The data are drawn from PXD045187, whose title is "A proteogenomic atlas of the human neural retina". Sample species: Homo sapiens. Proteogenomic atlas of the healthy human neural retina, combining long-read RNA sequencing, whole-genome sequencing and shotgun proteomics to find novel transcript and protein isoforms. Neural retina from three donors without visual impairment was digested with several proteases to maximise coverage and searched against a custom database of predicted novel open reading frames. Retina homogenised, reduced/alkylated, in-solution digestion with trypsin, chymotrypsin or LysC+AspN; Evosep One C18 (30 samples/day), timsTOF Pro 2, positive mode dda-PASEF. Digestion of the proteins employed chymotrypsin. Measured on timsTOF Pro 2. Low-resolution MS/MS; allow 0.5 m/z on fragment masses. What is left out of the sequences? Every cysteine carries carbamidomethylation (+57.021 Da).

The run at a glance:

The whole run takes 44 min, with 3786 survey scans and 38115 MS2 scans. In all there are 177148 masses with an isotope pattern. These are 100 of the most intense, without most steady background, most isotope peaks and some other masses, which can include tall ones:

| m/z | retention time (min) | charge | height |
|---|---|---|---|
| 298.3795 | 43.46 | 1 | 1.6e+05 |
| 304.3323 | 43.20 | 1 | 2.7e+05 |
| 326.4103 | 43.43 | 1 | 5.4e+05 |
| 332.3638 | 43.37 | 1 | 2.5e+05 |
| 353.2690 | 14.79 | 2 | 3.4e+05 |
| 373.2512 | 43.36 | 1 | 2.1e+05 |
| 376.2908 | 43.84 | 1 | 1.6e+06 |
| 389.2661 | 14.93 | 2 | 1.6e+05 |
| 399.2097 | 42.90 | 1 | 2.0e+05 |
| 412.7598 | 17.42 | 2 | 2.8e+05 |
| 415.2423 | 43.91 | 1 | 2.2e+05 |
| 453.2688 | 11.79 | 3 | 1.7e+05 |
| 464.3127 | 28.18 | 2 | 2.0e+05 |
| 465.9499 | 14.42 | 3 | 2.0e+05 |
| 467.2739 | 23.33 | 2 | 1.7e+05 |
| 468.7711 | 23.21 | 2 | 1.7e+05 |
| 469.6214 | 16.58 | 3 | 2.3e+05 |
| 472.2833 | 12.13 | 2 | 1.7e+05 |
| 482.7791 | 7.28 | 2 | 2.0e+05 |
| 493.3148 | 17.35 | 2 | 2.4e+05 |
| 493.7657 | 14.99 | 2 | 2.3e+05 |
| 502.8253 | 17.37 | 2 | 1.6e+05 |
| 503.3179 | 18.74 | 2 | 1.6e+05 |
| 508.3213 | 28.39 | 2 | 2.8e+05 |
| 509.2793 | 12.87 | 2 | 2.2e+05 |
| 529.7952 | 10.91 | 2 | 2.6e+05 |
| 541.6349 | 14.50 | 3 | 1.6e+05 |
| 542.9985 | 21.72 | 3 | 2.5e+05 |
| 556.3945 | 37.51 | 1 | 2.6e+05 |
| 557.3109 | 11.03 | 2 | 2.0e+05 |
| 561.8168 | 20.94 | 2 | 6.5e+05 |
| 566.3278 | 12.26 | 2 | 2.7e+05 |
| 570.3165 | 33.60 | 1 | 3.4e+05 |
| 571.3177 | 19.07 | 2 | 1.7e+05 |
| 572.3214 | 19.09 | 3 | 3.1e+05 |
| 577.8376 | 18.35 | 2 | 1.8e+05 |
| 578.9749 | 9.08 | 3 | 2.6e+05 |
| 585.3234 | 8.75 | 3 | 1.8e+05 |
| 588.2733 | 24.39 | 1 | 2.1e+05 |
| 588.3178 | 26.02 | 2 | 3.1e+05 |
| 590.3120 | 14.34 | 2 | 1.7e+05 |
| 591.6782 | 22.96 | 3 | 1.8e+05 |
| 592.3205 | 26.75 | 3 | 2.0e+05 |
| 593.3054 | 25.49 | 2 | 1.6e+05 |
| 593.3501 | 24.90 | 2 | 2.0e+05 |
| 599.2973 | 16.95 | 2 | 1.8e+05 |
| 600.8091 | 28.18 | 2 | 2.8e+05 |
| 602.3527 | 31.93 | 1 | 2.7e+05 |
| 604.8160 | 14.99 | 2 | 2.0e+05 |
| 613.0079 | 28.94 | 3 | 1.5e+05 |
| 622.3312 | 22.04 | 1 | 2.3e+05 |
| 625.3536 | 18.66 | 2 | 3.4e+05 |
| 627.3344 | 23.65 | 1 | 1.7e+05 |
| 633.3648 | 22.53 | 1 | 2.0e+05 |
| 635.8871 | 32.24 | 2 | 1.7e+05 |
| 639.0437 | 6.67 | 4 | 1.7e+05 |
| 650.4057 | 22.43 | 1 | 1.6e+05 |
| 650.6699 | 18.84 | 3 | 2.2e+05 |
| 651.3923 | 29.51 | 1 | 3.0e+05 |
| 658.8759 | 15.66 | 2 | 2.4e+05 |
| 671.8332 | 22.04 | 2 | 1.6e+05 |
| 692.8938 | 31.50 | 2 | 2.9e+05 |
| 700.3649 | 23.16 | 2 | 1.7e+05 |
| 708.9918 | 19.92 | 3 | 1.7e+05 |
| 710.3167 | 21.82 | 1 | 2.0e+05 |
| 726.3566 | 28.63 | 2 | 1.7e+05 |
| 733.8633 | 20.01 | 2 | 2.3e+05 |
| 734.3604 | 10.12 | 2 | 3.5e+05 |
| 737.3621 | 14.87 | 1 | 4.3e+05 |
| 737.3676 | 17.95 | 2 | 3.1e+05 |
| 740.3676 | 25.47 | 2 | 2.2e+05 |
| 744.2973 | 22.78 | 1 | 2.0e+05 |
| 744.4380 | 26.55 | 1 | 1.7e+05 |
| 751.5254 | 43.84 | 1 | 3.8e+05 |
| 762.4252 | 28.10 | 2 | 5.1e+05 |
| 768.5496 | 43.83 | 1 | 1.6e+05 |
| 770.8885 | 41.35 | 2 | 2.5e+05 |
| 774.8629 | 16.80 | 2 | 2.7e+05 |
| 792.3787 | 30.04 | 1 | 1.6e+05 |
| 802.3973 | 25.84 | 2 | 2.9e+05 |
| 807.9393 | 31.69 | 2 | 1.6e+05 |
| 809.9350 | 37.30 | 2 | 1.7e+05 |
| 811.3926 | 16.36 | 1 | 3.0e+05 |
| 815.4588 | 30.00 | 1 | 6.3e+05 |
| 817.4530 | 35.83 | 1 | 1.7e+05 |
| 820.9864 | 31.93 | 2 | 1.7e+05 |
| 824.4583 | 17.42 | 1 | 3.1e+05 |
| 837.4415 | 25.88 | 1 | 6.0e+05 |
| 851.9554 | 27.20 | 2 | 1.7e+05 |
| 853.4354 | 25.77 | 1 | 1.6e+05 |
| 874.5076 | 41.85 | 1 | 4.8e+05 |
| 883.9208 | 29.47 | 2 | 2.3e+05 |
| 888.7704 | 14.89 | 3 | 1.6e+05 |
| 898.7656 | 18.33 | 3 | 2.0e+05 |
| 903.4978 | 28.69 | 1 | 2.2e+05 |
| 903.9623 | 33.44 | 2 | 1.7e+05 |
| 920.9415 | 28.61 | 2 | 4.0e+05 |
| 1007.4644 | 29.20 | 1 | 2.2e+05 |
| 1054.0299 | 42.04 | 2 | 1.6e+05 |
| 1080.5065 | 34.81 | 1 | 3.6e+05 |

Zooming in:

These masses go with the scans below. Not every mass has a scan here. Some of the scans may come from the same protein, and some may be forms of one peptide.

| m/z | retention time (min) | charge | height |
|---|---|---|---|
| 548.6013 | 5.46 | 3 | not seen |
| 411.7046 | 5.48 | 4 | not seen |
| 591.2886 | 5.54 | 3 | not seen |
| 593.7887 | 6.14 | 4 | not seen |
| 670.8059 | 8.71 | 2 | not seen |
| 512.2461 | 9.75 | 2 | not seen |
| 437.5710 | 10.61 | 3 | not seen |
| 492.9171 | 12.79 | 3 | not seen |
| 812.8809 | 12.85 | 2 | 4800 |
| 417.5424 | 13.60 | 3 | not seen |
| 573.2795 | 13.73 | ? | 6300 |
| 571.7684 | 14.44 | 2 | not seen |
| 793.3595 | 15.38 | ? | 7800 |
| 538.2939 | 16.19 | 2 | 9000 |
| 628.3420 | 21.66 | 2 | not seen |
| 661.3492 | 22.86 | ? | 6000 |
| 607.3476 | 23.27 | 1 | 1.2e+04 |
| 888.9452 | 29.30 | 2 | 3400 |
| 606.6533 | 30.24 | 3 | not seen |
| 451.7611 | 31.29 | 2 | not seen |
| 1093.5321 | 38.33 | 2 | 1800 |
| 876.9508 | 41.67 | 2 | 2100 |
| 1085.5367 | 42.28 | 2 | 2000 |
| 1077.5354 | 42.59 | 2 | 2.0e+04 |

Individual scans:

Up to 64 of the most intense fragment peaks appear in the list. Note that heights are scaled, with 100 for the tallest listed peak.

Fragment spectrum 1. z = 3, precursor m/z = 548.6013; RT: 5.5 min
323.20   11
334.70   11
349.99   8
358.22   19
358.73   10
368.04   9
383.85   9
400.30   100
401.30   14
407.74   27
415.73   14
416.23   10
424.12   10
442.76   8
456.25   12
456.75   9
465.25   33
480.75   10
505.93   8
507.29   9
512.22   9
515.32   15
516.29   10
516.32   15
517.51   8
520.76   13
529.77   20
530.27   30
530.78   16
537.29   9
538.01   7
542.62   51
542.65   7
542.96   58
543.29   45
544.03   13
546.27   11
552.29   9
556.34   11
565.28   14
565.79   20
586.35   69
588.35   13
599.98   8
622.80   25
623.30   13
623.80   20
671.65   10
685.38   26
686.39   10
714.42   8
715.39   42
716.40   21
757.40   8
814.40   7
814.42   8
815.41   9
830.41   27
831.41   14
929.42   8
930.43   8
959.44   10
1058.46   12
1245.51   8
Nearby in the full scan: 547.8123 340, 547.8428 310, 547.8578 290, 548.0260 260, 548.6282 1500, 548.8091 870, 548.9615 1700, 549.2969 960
Best match: KRAAEEEDEADPKR
Confidence: 0.99
What each peak is: 400.30 y3+ | 401.30 y3+ iso1 | 407.74 b7++ | 415.73 y7++ or b11+++ | 456.25 b8-H2O++ | 465.25 b8++ | 515.32 y4+ | 520.76 b9-H2O++ | 529.77 b9++ | 542.96 precursor-H2O+++ | 556.34 b5+ | 565.28 b10++ | 586.35 y5+ | 622.80 b11++ | 685.38 b6+ | 686.39 b6+ iso1 | 715.39 y6+ | 716.40 y6+ iso1 | 814.42 b7+ | 830.41 y7+ | 831.41 y7+ iso1 | 929.42 b8+ | 959.44 y8+ | 1058.46 b9+

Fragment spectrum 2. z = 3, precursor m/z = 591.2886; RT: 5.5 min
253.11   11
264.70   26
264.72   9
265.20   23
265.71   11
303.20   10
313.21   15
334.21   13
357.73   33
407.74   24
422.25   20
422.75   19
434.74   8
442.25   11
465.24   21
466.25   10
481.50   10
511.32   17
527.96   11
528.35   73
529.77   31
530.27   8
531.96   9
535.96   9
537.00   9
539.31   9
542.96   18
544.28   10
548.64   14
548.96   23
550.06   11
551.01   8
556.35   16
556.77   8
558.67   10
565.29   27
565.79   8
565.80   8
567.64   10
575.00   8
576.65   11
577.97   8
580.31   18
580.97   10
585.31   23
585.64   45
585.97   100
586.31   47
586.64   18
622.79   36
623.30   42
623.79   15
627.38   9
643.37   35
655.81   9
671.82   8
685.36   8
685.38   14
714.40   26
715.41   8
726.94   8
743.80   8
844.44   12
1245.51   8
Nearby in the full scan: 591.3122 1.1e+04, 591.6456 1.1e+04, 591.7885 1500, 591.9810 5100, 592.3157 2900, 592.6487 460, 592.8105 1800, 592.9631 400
Relative to scan 1, this peptide measures about 128.06 Da heavier. Recurring here: scan 1's b5+, b6+, b7++, b8++, b9++, b10++ and b11++. Moved by the same mass: scan 1's y3+ to 528.35 (y4+ here), y4+ to 643.37 (y5+ here), y5+ to 714.40 (y6+ here).
Best match: KRAAEEEDEADPKRQ
Confidence: 0.99
What each peak is: 264.70 y4++ | 303.20 y2+ | 357.73 y6++ | 407.74 b7++ | 422.25 y7++ | 465.24 b8++ | 511.32 y4-NH3+ | 528.35 y4+ | 529.77 b9++ | 539.31 b5-NH3+ | 544.28 y9++ | 556.35 b5+ | 565.29 b10++ | 585.64 precursor-H2O+++ | 622.79 b11++ | 643.37 y5+ | 685.38 b6+ | 714.40 y6+ | 715.41 y6+ iso1

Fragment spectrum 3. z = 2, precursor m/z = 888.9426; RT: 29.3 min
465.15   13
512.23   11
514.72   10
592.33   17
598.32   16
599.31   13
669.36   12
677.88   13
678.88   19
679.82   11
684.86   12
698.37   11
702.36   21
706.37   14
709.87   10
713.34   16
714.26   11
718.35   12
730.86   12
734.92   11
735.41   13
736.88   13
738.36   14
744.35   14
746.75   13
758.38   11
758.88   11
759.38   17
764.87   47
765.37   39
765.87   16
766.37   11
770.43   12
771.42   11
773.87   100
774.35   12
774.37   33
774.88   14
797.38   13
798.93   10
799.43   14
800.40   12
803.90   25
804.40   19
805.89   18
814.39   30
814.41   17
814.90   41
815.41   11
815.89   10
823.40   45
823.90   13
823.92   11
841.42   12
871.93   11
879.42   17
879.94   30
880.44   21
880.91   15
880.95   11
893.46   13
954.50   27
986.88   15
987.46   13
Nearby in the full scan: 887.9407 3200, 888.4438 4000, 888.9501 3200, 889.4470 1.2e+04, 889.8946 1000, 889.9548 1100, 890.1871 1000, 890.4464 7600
Best match: AVANNQDKLGFEDGSVL
Confidence: 0.65
What each peak is: 598.32 b6+ | 713.34 b7+ | 766.37 y7+ | 773.87 b15++ | 823.40 y8+ | 841.42 b8+ | 879.94 precursor-H2O++ | 954.50 b9+

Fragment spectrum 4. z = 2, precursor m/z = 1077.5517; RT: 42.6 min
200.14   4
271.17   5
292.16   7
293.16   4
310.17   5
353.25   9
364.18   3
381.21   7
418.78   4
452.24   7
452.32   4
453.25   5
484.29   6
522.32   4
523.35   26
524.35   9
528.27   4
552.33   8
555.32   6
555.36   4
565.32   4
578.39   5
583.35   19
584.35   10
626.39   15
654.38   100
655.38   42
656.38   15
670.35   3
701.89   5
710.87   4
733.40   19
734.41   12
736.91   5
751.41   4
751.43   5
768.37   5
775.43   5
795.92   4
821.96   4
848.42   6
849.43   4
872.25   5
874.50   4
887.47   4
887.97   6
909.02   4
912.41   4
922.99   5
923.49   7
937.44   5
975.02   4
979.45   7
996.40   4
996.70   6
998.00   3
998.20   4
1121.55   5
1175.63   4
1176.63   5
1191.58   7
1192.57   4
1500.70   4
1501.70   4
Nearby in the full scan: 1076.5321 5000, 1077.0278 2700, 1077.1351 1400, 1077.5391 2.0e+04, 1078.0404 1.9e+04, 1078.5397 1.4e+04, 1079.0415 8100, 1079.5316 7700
Best match: VAMPALAPPEVVMDPALAAQY
Confidence: 0.99
What each peak is: 292.16 y2-H2O+ | 310.17 y2+ | 364.18 y3-NH3+ | 555.32 a6+ | 583.35 b6+ | 626.39 a7+ | 654.38 b7+ | 655.38 b7+ iso1 | 733.40 y7+ or b8-H2O+ | 751.43 b8+ | 979.45 y9+ | 1175.63 b12+

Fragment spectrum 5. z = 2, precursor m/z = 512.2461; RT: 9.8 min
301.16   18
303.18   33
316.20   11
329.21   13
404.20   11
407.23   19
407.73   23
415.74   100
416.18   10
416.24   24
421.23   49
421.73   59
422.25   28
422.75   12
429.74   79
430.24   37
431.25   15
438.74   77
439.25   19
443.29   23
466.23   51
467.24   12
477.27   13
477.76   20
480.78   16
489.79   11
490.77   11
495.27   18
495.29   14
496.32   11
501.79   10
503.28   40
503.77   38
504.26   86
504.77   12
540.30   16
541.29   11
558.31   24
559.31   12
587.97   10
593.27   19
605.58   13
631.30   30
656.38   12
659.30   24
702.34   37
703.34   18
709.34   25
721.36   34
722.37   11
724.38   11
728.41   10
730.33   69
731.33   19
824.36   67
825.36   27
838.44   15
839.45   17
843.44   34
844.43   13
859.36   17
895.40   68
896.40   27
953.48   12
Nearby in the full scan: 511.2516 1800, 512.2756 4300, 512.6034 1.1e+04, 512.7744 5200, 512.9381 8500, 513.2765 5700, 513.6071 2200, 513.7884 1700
Best match: KADKDYHF
Confidence: 0.99
What each peak is: 303.18 y2+ | 429.74 b7++ | 443.29 b4+ | 466.23 y3+ | 467.24 y3+ iso1 | 503.28 precursor-H2O++ | 540.30 b5-H2O+ | 558.31 b5+ | 709.34 y5+ | 721.36 b6+ | 722.37 b6+ iso1 | 824.36 y6+ | 825.36 y6+ iso1 | 895.40 y7+ | 896.40 y7+ iso1

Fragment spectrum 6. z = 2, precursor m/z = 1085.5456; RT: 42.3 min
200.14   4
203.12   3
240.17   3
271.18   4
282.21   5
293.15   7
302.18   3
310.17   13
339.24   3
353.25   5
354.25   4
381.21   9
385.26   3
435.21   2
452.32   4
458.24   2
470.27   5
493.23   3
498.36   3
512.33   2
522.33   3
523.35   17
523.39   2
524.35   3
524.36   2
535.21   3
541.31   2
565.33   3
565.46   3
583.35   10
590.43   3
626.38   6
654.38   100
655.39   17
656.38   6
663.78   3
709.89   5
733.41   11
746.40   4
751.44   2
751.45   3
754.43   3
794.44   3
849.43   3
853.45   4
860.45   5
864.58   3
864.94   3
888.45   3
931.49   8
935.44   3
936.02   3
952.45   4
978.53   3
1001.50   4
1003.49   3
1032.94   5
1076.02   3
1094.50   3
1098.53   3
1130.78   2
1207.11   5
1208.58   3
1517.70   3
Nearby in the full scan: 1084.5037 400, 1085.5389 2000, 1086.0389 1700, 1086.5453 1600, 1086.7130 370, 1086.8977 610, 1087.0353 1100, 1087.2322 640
Compared with scan 4, this peptide measures about 15.99 Da heavier. The peaks in common include that scan's b6+, b7+, b8+ and y2+.
Best match: VAMPALAPPEVVM[Oxidation]DPALAAQY
Confidence: 0.98
What each peak is: 293.15 y2-NH3+ | 302.18 b3+ | 310.17 y2+ | 381.21 y3+ or b4-H2O+ | 435.21 y4-NH3+ | 470.27 b5+ | 583.35 b6+ | 626.38 a7+ | 654.38 b7+ | 655.39 b7+ iso1 | 733.41 y7+ or b8-H2O+ | 751.45 b8+ | 978.53 y9-NH3+ | 1094.50 y10+

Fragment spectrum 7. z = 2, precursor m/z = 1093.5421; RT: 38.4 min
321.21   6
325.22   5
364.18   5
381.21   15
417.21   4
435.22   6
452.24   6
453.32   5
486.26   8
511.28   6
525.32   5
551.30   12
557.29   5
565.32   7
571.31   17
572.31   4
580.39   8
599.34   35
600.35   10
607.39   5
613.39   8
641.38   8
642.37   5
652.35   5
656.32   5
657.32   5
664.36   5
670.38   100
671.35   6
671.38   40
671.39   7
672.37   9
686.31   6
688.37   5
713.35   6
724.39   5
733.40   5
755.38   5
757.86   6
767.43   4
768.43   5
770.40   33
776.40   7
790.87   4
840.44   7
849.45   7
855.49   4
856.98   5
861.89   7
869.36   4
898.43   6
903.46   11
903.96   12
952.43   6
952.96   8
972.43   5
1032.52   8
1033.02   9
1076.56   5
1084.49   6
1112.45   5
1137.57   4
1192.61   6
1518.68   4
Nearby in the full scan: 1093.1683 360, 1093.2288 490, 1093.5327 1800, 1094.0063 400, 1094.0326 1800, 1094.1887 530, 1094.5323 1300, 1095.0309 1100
Compared with scan 6, this peptide measures about 15.99 Da heavier. Moved by the same mass: that scan's b5+ to 486.26, b6+ to 599.34, b7+ to 670.38, b8+ to 767.43.
Best match: VAM[Oxidation]PALAPPEVVM[Oxidation]DPALAAQY
Confidence: 0.90
What each peak is: 364.18 y3-NH3+ | 381.21 y3+ | 435.22 y4-NH3+ | 452.24 y4+ | 486.26 b5+ | 565.32 y5+ | 571.31 a6+ | 599.34 b6+ | 600.35 b6+ iso1 | 652.35 b7-H2O+ | 670.38 b7+ | 671.35 b7+ iso1 | 733.40 y7+ | 767.43 b8+ | 1076.56 y10-H2O+

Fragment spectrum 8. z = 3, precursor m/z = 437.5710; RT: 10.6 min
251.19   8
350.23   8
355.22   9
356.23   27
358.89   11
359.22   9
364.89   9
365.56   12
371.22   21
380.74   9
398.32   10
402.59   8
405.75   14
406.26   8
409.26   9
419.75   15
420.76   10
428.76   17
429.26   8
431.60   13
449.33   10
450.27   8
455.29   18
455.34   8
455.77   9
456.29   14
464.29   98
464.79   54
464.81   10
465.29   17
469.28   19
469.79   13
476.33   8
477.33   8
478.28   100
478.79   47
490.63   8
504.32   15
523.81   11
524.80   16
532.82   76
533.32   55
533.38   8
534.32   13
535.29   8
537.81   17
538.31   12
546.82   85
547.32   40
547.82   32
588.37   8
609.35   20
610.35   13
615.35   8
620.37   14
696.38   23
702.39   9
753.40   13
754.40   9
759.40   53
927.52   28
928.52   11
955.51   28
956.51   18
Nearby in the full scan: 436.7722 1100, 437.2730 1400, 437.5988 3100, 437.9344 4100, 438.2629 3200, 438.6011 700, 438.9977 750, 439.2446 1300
Best match: RLKCGSGPVHIS
Confidence: 0.99
What each peak is: 356.23 y3+ | 398.32 b3+ | 428.76 b8++ | 431.60 precursor-H2O+++ | 455.29 y4+ | 478.28 b9++ | 546.82 b10++ | 609.35 y6+ | 615.35 b5+ | 696.38 y7+ | 702.39 b6+ | 753.40 y8+ | 759.40 b7+ | 955.51 b9+ | 956.51 b9+ iso1

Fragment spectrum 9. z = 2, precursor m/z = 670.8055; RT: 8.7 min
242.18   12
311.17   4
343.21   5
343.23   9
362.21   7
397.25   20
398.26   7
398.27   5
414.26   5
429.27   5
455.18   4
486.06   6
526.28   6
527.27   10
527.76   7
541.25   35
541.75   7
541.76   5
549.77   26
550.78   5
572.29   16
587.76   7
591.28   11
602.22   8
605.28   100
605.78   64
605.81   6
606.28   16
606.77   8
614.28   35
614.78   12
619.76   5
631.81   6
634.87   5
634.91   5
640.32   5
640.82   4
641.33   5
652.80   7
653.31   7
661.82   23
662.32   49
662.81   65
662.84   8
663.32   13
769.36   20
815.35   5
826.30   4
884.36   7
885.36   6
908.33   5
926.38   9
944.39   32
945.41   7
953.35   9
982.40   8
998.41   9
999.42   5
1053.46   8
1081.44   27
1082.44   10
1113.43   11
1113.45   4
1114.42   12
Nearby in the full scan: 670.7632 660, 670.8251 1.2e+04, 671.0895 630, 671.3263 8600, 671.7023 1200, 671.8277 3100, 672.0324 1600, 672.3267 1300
Best match: KVDNDENEHQL
Confidence: 0.99
What each peak is: 242.18 y2-H2O+ | 343.23 b3+ | 397.25 y3+ | 398.26 y3+ iso1 | 429.27 a4+ | 526.28 y4+ | 541.25 b9++ | 572.29 b5+ | 605.28 b10++ | 640.32 y5+ | 661.82 precursor-H2O++ | 769.36 y6+ | 815.35 b7+ | 884.36 y7+ | 926.38 b8-H2O+ | 944.39 b8+ | 945.41 b8+ iso1 | 998.41 y8+ | 999.42 y8+ iso1 | 1053.46 a9+ | 1081.44 b9+ | 1082.44 b9+ iso1 | 1113.43 y9+

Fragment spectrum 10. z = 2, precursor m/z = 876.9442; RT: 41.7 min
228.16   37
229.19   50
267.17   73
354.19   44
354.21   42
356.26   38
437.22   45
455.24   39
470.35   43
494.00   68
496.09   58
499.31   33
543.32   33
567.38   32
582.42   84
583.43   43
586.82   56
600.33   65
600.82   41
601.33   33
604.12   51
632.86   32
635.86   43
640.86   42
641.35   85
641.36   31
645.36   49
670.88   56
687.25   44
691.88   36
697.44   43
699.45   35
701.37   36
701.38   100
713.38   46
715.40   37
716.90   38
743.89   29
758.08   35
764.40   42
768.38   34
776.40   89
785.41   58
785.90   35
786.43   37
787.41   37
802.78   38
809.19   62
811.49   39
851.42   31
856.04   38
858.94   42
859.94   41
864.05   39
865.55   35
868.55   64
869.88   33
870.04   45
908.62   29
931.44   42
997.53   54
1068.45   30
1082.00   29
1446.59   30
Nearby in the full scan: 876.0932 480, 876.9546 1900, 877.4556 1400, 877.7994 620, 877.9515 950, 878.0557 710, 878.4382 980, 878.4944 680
Best match: NLKLLDNWDSVTSTF
Confidence: 0.99
What each peak is: 228.16 b2+ | 267.17 y2+ | 354.19 y3+ | 356.26 b3+ | 455.24 y4+ | 582.42 b5+ | 583.43 b5+ iso1 | 641.35 y6+ | 697.44 b6+ | 743.89 b13++ | 811.49 b7+ | 997.53 b8+

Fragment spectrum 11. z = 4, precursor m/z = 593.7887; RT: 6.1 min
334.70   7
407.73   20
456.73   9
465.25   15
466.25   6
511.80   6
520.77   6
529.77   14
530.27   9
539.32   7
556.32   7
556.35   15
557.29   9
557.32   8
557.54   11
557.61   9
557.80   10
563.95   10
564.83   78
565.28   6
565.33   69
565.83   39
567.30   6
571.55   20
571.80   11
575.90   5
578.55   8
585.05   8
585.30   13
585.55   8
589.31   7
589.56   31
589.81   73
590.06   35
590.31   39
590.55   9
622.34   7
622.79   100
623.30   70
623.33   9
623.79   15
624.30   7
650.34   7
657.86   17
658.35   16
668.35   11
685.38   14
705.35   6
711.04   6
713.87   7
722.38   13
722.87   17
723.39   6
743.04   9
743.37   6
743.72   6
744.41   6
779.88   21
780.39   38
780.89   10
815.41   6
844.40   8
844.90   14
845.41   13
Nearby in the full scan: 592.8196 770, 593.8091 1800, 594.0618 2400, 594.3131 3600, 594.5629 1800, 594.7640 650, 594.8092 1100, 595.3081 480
Relative to scan 2, this peptide measures about 600.28 Da heavier. Recurring here: scan 2's b5+, b6+, b7++, b8++ and b9++. Shifted by that mass, divided by the ion's charge: that scan's y4++ to 564.83 (y10++ here), y6++ to 657.86 (y12++ here), y7++ to 722.38 (y13++ here), y9++ to 844.40 (y15++ here).
Best match: KRAAEEEDEADPKRQKTENGA
Confidence: 0.90
What each peak is: 407.73 b7++ | 465.25 b8++ | 529.77 b9++ | 539.32 b5-NH3+ | 556.35 b5+ | 564.83 y10++ | 589.56 precursor-H2O++++ | 622.79 b11++ or y11++ | 657.86 y12++ | 668.35 b6-NH3+ | 685.38 b6+ | 722.38 y13++ | 779.88 y14++ | 844.40 y15++

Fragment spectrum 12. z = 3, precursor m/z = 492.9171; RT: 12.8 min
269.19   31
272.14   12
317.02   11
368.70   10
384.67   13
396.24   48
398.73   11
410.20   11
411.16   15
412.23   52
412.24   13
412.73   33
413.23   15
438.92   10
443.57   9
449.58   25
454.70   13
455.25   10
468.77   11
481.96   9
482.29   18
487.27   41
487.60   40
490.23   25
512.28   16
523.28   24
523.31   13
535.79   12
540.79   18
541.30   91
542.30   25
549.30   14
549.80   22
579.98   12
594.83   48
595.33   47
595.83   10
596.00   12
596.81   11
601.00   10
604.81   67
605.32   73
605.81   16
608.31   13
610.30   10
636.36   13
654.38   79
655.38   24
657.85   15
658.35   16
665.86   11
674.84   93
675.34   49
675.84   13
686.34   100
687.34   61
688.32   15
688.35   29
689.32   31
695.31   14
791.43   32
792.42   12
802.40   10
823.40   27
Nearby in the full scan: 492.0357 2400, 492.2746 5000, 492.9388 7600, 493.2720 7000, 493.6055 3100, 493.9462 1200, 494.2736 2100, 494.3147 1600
Best match: KCGSGPVHISGQHL
Confidence: 0.99
What each peak is: 269.19 y2+ | 272.14 b2-NH3+ | 396.24 y7++ | 412.23 b8++ | 468.77 b9++ | 487.27 precursor-H2O+++ | 490.23 b5+ | 512.28 b10++ | 540.79 b11++ | 541.30 y5+ | 542.30 y5+ iso1 | 594.83 y12++ | 604.81 b12++ | 636.36 y6-H2O+ | 654.38 y6+ | 655.38 y6+ iso1 | 674.84 y13++ | 686.34 b7+ | 791.43 y7+ | 792.42 y7+ iso1 | 823.40 b8+

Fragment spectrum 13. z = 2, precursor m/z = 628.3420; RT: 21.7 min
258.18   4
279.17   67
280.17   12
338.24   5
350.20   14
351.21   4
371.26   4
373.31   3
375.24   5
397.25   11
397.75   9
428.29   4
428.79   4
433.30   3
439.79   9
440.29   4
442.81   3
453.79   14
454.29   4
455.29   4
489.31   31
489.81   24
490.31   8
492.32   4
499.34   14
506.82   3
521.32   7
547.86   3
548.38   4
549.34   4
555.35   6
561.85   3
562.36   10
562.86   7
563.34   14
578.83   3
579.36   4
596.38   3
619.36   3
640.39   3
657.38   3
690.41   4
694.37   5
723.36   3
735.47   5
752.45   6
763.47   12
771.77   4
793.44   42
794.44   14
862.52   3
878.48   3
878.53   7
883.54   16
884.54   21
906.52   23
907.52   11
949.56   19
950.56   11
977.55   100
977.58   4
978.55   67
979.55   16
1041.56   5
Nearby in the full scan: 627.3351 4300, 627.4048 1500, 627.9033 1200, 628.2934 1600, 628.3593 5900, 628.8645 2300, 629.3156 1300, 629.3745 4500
Best match: VDALRTHLAPY
Confidence: 0.99
What each peak is: 258.18 a3+ | 279.17 y2+ | 350.20 y3+ | 371.26 a4+ | 397.25 b7++ | 453.79 b8++ | 489.31 b9++ | 521.32 y9++ | 555.35 b5+ | 578.83 y10++ | 619.36 precursor-H2O++ | 793.44 b7+ | 794.44 b7+ iso1 | 878.53 a8+ | 906.52 b8+ | 907.52 b8+ iso1 | 949.56 a9+ | 977.55 b9+ | 1041.56 y9+

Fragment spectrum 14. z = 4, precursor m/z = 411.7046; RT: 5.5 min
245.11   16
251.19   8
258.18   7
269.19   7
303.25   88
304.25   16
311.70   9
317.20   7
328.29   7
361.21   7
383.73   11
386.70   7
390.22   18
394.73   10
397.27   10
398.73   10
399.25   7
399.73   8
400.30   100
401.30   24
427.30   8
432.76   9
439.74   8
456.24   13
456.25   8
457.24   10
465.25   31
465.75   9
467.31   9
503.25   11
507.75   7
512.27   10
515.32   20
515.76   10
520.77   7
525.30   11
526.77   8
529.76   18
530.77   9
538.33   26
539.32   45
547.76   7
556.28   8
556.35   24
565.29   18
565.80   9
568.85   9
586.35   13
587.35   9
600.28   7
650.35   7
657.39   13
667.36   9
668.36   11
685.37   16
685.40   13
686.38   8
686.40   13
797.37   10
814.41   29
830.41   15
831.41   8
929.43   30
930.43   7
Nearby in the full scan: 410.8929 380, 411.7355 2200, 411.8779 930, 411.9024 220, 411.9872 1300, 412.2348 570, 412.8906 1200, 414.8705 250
The same neutral mass as scan 1, at another charge and at about the same time. The peaks in common include scan 1's b8+, b8++, b9++, b10++, y3+, y4+, y5+ and y7+.
Best match: KRAAEEEDEADPKR
Confidence: 0.99
What each peak is: 258.18 y4++ | 303.25 y2+ | 328.29 a3+ | 398.73 b7-H2O++ | 400.30 y3+ | 401.30 y3+ iso1 | 427.30 b4+ | 456.24 b8-H2O++ | 465.25 b8++ | 515.32 y4+ | 520.77 b9-H2O++ | 529.76 b9++ | 538.33 b5-H2O+ | 539.32 b5-NH3+ | 556.35 b5+ | 565.29 b10++ | 586.35 y5+ | 600.28 y10-H2O++ | 657.39 a6+ | 667.36 b6-H2O+ | 668.36 b6-NH3+ | 685.37 b6+ | 814.41 b7+ | 830.41 y7+ | 831.41 y7+ iso1 | 929.43 b8+ | 930.43 b8+ iso1

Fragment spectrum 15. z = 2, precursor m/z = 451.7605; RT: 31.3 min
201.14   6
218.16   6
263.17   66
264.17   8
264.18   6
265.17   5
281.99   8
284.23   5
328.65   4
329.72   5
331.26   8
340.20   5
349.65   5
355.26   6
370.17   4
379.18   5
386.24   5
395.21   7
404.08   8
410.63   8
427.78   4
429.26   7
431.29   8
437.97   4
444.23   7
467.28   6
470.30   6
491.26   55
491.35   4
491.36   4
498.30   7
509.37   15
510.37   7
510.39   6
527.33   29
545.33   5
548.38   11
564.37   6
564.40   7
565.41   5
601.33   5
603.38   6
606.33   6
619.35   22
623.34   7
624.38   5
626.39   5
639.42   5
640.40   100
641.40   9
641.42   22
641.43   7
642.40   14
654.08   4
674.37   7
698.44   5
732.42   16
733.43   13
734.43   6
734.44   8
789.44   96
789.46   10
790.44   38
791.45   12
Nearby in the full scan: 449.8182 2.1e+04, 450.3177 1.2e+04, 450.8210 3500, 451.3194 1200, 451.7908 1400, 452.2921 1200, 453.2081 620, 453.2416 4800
Best match: IGLKPMPF
Confidence: 0.99
What each peak is: 263.17 y2+ | 284.23 b3+ | 491.26 y4+ | 509.37 b5+ | 510.37 b5+ iso1 | 619.35 y5+ | 623.34 b6-NH3+ | 640.40 b6+ | 641.40 b6+ iso1 | 732.42 y6+ | 789.44 y7+

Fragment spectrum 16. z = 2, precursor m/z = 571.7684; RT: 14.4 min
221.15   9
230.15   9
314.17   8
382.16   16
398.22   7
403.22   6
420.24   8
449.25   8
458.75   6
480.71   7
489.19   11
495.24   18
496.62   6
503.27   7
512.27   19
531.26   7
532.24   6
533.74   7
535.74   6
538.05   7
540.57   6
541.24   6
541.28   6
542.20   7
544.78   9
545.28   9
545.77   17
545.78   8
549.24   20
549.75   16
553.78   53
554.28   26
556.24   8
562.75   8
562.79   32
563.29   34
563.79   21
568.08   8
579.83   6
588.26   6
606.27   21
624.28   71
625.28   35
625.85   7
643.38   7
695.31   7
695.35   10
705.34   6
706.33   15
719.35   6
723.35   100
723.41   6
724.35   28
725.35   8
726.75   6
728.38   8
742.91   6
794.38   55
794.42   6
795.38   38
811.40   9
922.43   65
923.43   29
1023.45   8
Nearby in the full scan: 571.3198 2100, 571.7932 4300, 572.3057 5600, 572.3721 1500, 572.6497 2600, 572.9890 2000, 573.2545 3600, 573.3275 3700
Best match: EHDLEVAQTT
Confidence: 0.99
What each peak is: 221.15 y2+ | 382.16 b3+ | 403.22 y4-NH3+ | 420.24 y4+ | 495.24 b4+ | 512.27 b9++ | 562.79 precursor-H2O++ | 606.27 b5-H2O+ | 624.28 b5+ | 625.28 b5+ iso1 | 695.35 a6+ | 705.34 b6-H2O+ | 723.35 b6+ | 794.38 b7+ | 922.43 b8+ | 923.43 b8+ iso1 | 1023.45 b9+

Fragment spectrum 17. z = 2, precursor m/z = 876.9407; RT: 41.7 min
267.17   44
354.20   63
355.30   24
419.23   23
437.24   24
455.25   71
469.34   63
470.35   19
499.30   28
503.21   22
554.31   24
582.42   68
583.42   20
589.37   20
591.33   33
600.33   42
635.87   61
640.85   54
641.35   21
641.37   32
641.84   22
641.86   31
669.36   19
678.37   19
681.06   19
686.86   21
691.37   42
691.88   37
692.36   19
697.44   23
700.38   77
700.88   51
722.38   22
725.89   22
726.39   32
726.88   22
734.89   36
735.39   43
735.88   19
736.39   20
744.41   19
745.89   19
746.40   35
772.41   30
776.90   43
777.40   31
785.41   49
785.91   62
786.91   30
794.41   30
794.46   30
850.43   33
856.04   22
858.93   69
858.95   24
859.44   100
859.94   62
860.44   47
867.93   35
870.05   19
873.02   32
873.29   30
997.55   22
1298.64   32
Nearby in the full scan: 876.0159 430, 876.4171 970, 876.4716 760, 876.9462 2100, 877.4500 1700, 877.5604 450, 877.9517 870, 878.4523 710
The same precursor as scan 10 and at about the same time. The peaks in common include that scan's b5+, b6+, b8+, y2+, y3+, y4+ and y6+.
Best match: NLKLLDNWDSVTSTF
Confidence: 0.99
What each peak is: 267.17 y2+ | 354.20 y3+ | 437.24 y4-H2O+ | 455.25 y4+ | 469.34 b4+ | 470.35 b4+ iso1 | 499.30 b8++ | 554.31 y5+ | 582.42 b5+ | 583.42 b5+ iso1 | 600.33 b10++ | 641.37 y6+ | 669.36 a6+ | 697.44 b6+ | 700.38 b12++ | 794.46 b7-NH3+ or b14++ | 867.93 precursor-H2O++ | 997.55 b8+ | 1298.64 b11+

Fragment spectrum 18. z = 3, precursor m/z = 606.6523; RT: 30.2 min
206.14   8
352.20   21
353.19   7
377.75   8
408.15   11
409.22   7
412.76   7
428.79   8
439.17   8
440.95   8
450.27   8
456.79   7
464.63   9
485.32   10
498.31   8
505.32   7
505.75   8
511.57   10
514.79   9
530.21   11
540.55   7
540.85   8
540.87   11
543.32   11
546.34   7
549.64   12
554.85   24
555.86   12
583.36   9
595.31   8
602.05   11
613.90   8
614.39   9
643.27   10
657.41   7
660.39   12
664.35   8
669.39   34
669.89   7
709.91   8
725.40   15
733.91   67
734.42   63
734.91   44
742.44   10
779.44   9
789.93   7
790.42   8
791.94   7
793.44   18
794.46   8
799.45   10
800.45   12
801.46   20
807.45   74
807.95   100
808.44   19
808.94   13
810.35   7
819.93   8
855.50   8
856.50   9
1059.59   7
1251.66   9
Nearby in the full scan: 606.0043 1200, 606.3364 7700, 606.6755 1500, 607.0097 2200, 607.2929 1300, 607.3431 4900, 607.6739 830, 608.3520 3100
Best match: SKLREQLGPVTQEFW
Confidence: 0.99
What each peak is: 352.20 y2+ | 456.79 b8++ | 485.32 b4+ | 505.75 b9++ | 554.85 b10++ | 614.39 b5+ | 660.39 b12-H2O++ | 669.39 b12++ | 733.91 b13++ | 742.44 b6+ | 807.45 b14++ | 855.50 b7+ | 1059.59 y9-NH3+

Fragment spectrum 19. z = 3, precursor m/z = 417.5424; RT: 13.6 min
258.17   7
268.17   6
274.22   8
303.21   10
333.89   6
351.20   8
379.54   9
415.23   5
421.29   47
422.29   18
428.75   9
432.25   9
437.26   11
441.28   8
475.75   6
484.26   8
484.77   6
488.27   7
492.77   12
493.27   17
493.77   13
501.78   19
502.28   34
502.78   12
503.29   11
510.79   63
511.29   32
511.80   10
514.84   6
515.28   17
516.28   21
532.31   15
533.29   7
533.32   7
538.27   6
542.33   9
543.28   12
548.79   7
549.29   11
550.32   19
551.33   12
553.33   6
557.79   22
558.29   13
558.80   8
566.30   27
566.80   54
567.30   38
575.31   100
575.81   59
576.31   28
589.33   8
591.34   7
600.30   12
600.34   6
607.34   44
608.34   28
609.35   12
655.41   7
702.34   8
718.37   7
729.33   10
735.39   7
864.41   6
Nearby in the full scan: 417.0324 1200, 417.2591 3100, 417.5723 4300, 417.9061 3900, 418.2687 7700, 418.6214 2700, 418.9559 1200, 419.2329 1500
Best match: TEREQGEVRF
Confidence: 0.99
What each peak is: 351.20 b6++ | 421.29 y3+ | 422.29 y3+ iso1 | 510.79 y8++ | 516.28 b4+ | 532.31 y4-H2O+ | 543.28 b9++ | 550.32 y4+ | 575.31 y9++ | 607.34 y5+ | 735.39 y6+ | 864.41 y7+

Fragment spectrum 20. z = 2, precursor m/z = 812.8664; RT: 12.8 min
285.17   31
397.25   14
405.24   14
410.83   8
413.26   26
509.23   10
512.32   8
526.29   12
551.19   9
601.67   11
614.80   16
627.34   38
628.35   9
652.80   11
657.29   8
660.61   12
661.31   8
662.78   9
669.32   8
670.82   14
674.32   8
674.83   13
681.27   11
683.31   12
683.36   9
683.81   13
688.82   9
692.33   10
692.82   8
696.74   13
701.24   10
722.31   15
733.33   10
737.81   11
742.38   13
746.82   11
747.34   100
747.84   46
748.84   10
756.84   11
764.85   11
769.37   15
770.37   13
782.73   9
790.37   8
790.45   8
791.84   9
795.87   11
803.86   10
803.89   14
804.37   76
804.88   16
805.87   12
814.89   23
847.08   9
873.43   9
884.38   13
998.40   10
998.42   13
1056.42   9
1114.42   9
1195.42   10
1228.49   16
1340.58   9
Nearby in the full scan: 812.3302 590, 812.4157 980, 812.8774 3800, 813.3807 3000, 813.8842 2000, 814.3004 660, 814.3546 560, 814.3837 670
Relative to scan 9, the neutral mass is about 284.12 Da heavier. Shared peaks include that scan's y3+, y4+, y6+, y7+ and y8+. Moved by the same mass, divided by the ion's charge: that scan's b3+ to 627.34 (b5+ here), b8+ to 1228.49 (b10+ here), b10++ to 747.34 (b12++ here).
Best match: HFKVDNDENEHQL
Confidence: 0.99
What each peak is: 285.17 b2+ | 397.25 y3+ | 413.26 b3+ | 509.23 y4-NH3+ | 512.32 b4+ | 526.29 y4+ | 627.34 b5+ | 628.35 b5+ iso1 | 670.82 y11++ | 747.34 b12++ | 769.37 y6+ | 803.89 precursor-H2O++ | 884.38 y7+ | 998.42 y8+ | 1228.49 b10+ | 1340.58 y11+

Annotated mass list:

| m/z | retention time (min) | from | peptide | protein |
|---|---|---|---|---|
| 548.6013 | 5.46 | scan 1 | KRAAEEEDEADPKR | PTMS |
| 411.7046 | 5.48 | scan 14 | KRAAEEEDEADPKR | PTMS |
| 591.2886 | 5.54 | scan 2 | KRAAEEEDEADPKRQ | PTMS |
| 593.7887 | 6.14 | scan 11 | KRAAEEEDEADPKRQKTENGA | PTMS |
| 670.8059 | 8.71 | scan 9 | KVDNDENEHQL | NPM1 |
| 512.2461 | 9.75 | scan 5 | KADKDYHF | NPM1 |
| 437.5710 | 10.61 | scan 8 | RLKCGSGPVHIS | NPM1 |
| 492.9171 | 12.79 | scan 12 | KCGSGPVHISGQHL | NPM1 |
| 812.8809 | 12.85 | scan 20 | HFKVDNDENEHQL | NPM1 |
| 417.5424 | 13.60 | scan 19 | TEREQGEVRF | UCHL1 |
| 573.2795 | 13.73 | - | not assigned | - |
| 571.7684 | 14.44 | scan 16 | EHDLEVAQTT | RAN |
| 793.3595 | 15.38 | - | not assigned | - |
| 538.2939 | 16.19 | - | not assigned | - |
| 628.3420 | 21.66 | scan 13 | VDALRTHLAPY | APOA1 |
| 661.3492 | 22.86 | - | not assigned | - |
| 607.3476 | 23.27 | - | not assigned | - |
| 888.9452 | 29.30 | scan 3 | AVANNQDKLGFEDGSVL (uncertain) | UCHL1, if the peptide is right |
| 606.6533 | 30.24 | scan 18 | SKLREQLGPVTQEFW | APOA1 |
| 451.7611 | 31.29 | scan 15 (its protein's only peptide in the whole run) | IGLKPMPF | PCBP4 (rests on one peptide) |
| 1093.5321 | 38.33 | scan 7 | VAM[Oxidation]PALAPPEVVM[Oxidation]DPALAAQY | RAN |
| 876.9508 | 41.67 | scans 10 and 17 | NLKLLDNWDSVTSTF | APOA1 |
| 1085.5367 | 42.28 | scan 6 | VAMPALAPPEVVM[Oxidation]DPALAAQY | RAN |
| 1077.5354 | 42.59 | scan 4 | VAMPALAPPEVVMDPALAAQY | RAN |

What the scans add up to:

- Scans 1, 2, 11 and 14: 3 peptides of Parathymosin (PTMS, P20962). These scans cover residues 80-100 of its 102 residues.
- Scans 4, 6, 7 and 16: 2 peptides of GTP-binding nuclear protein Ran (RAN, P62826). These scans cover residues 177-207 of its 216 residues.
- Scans 5, 8, 9, 12 and 20: 5 peptides of Nucleophosmin (NPM1, P06748). These scans cover residues 24-42 and 101-116 of its 294 residues.
- Scans 10, 13, 17 and 18: 3 peptides of Apolipoprotein A-I (APOA1, P02647). These scans cover residues 67-96 and 180-190 of its 267 residues.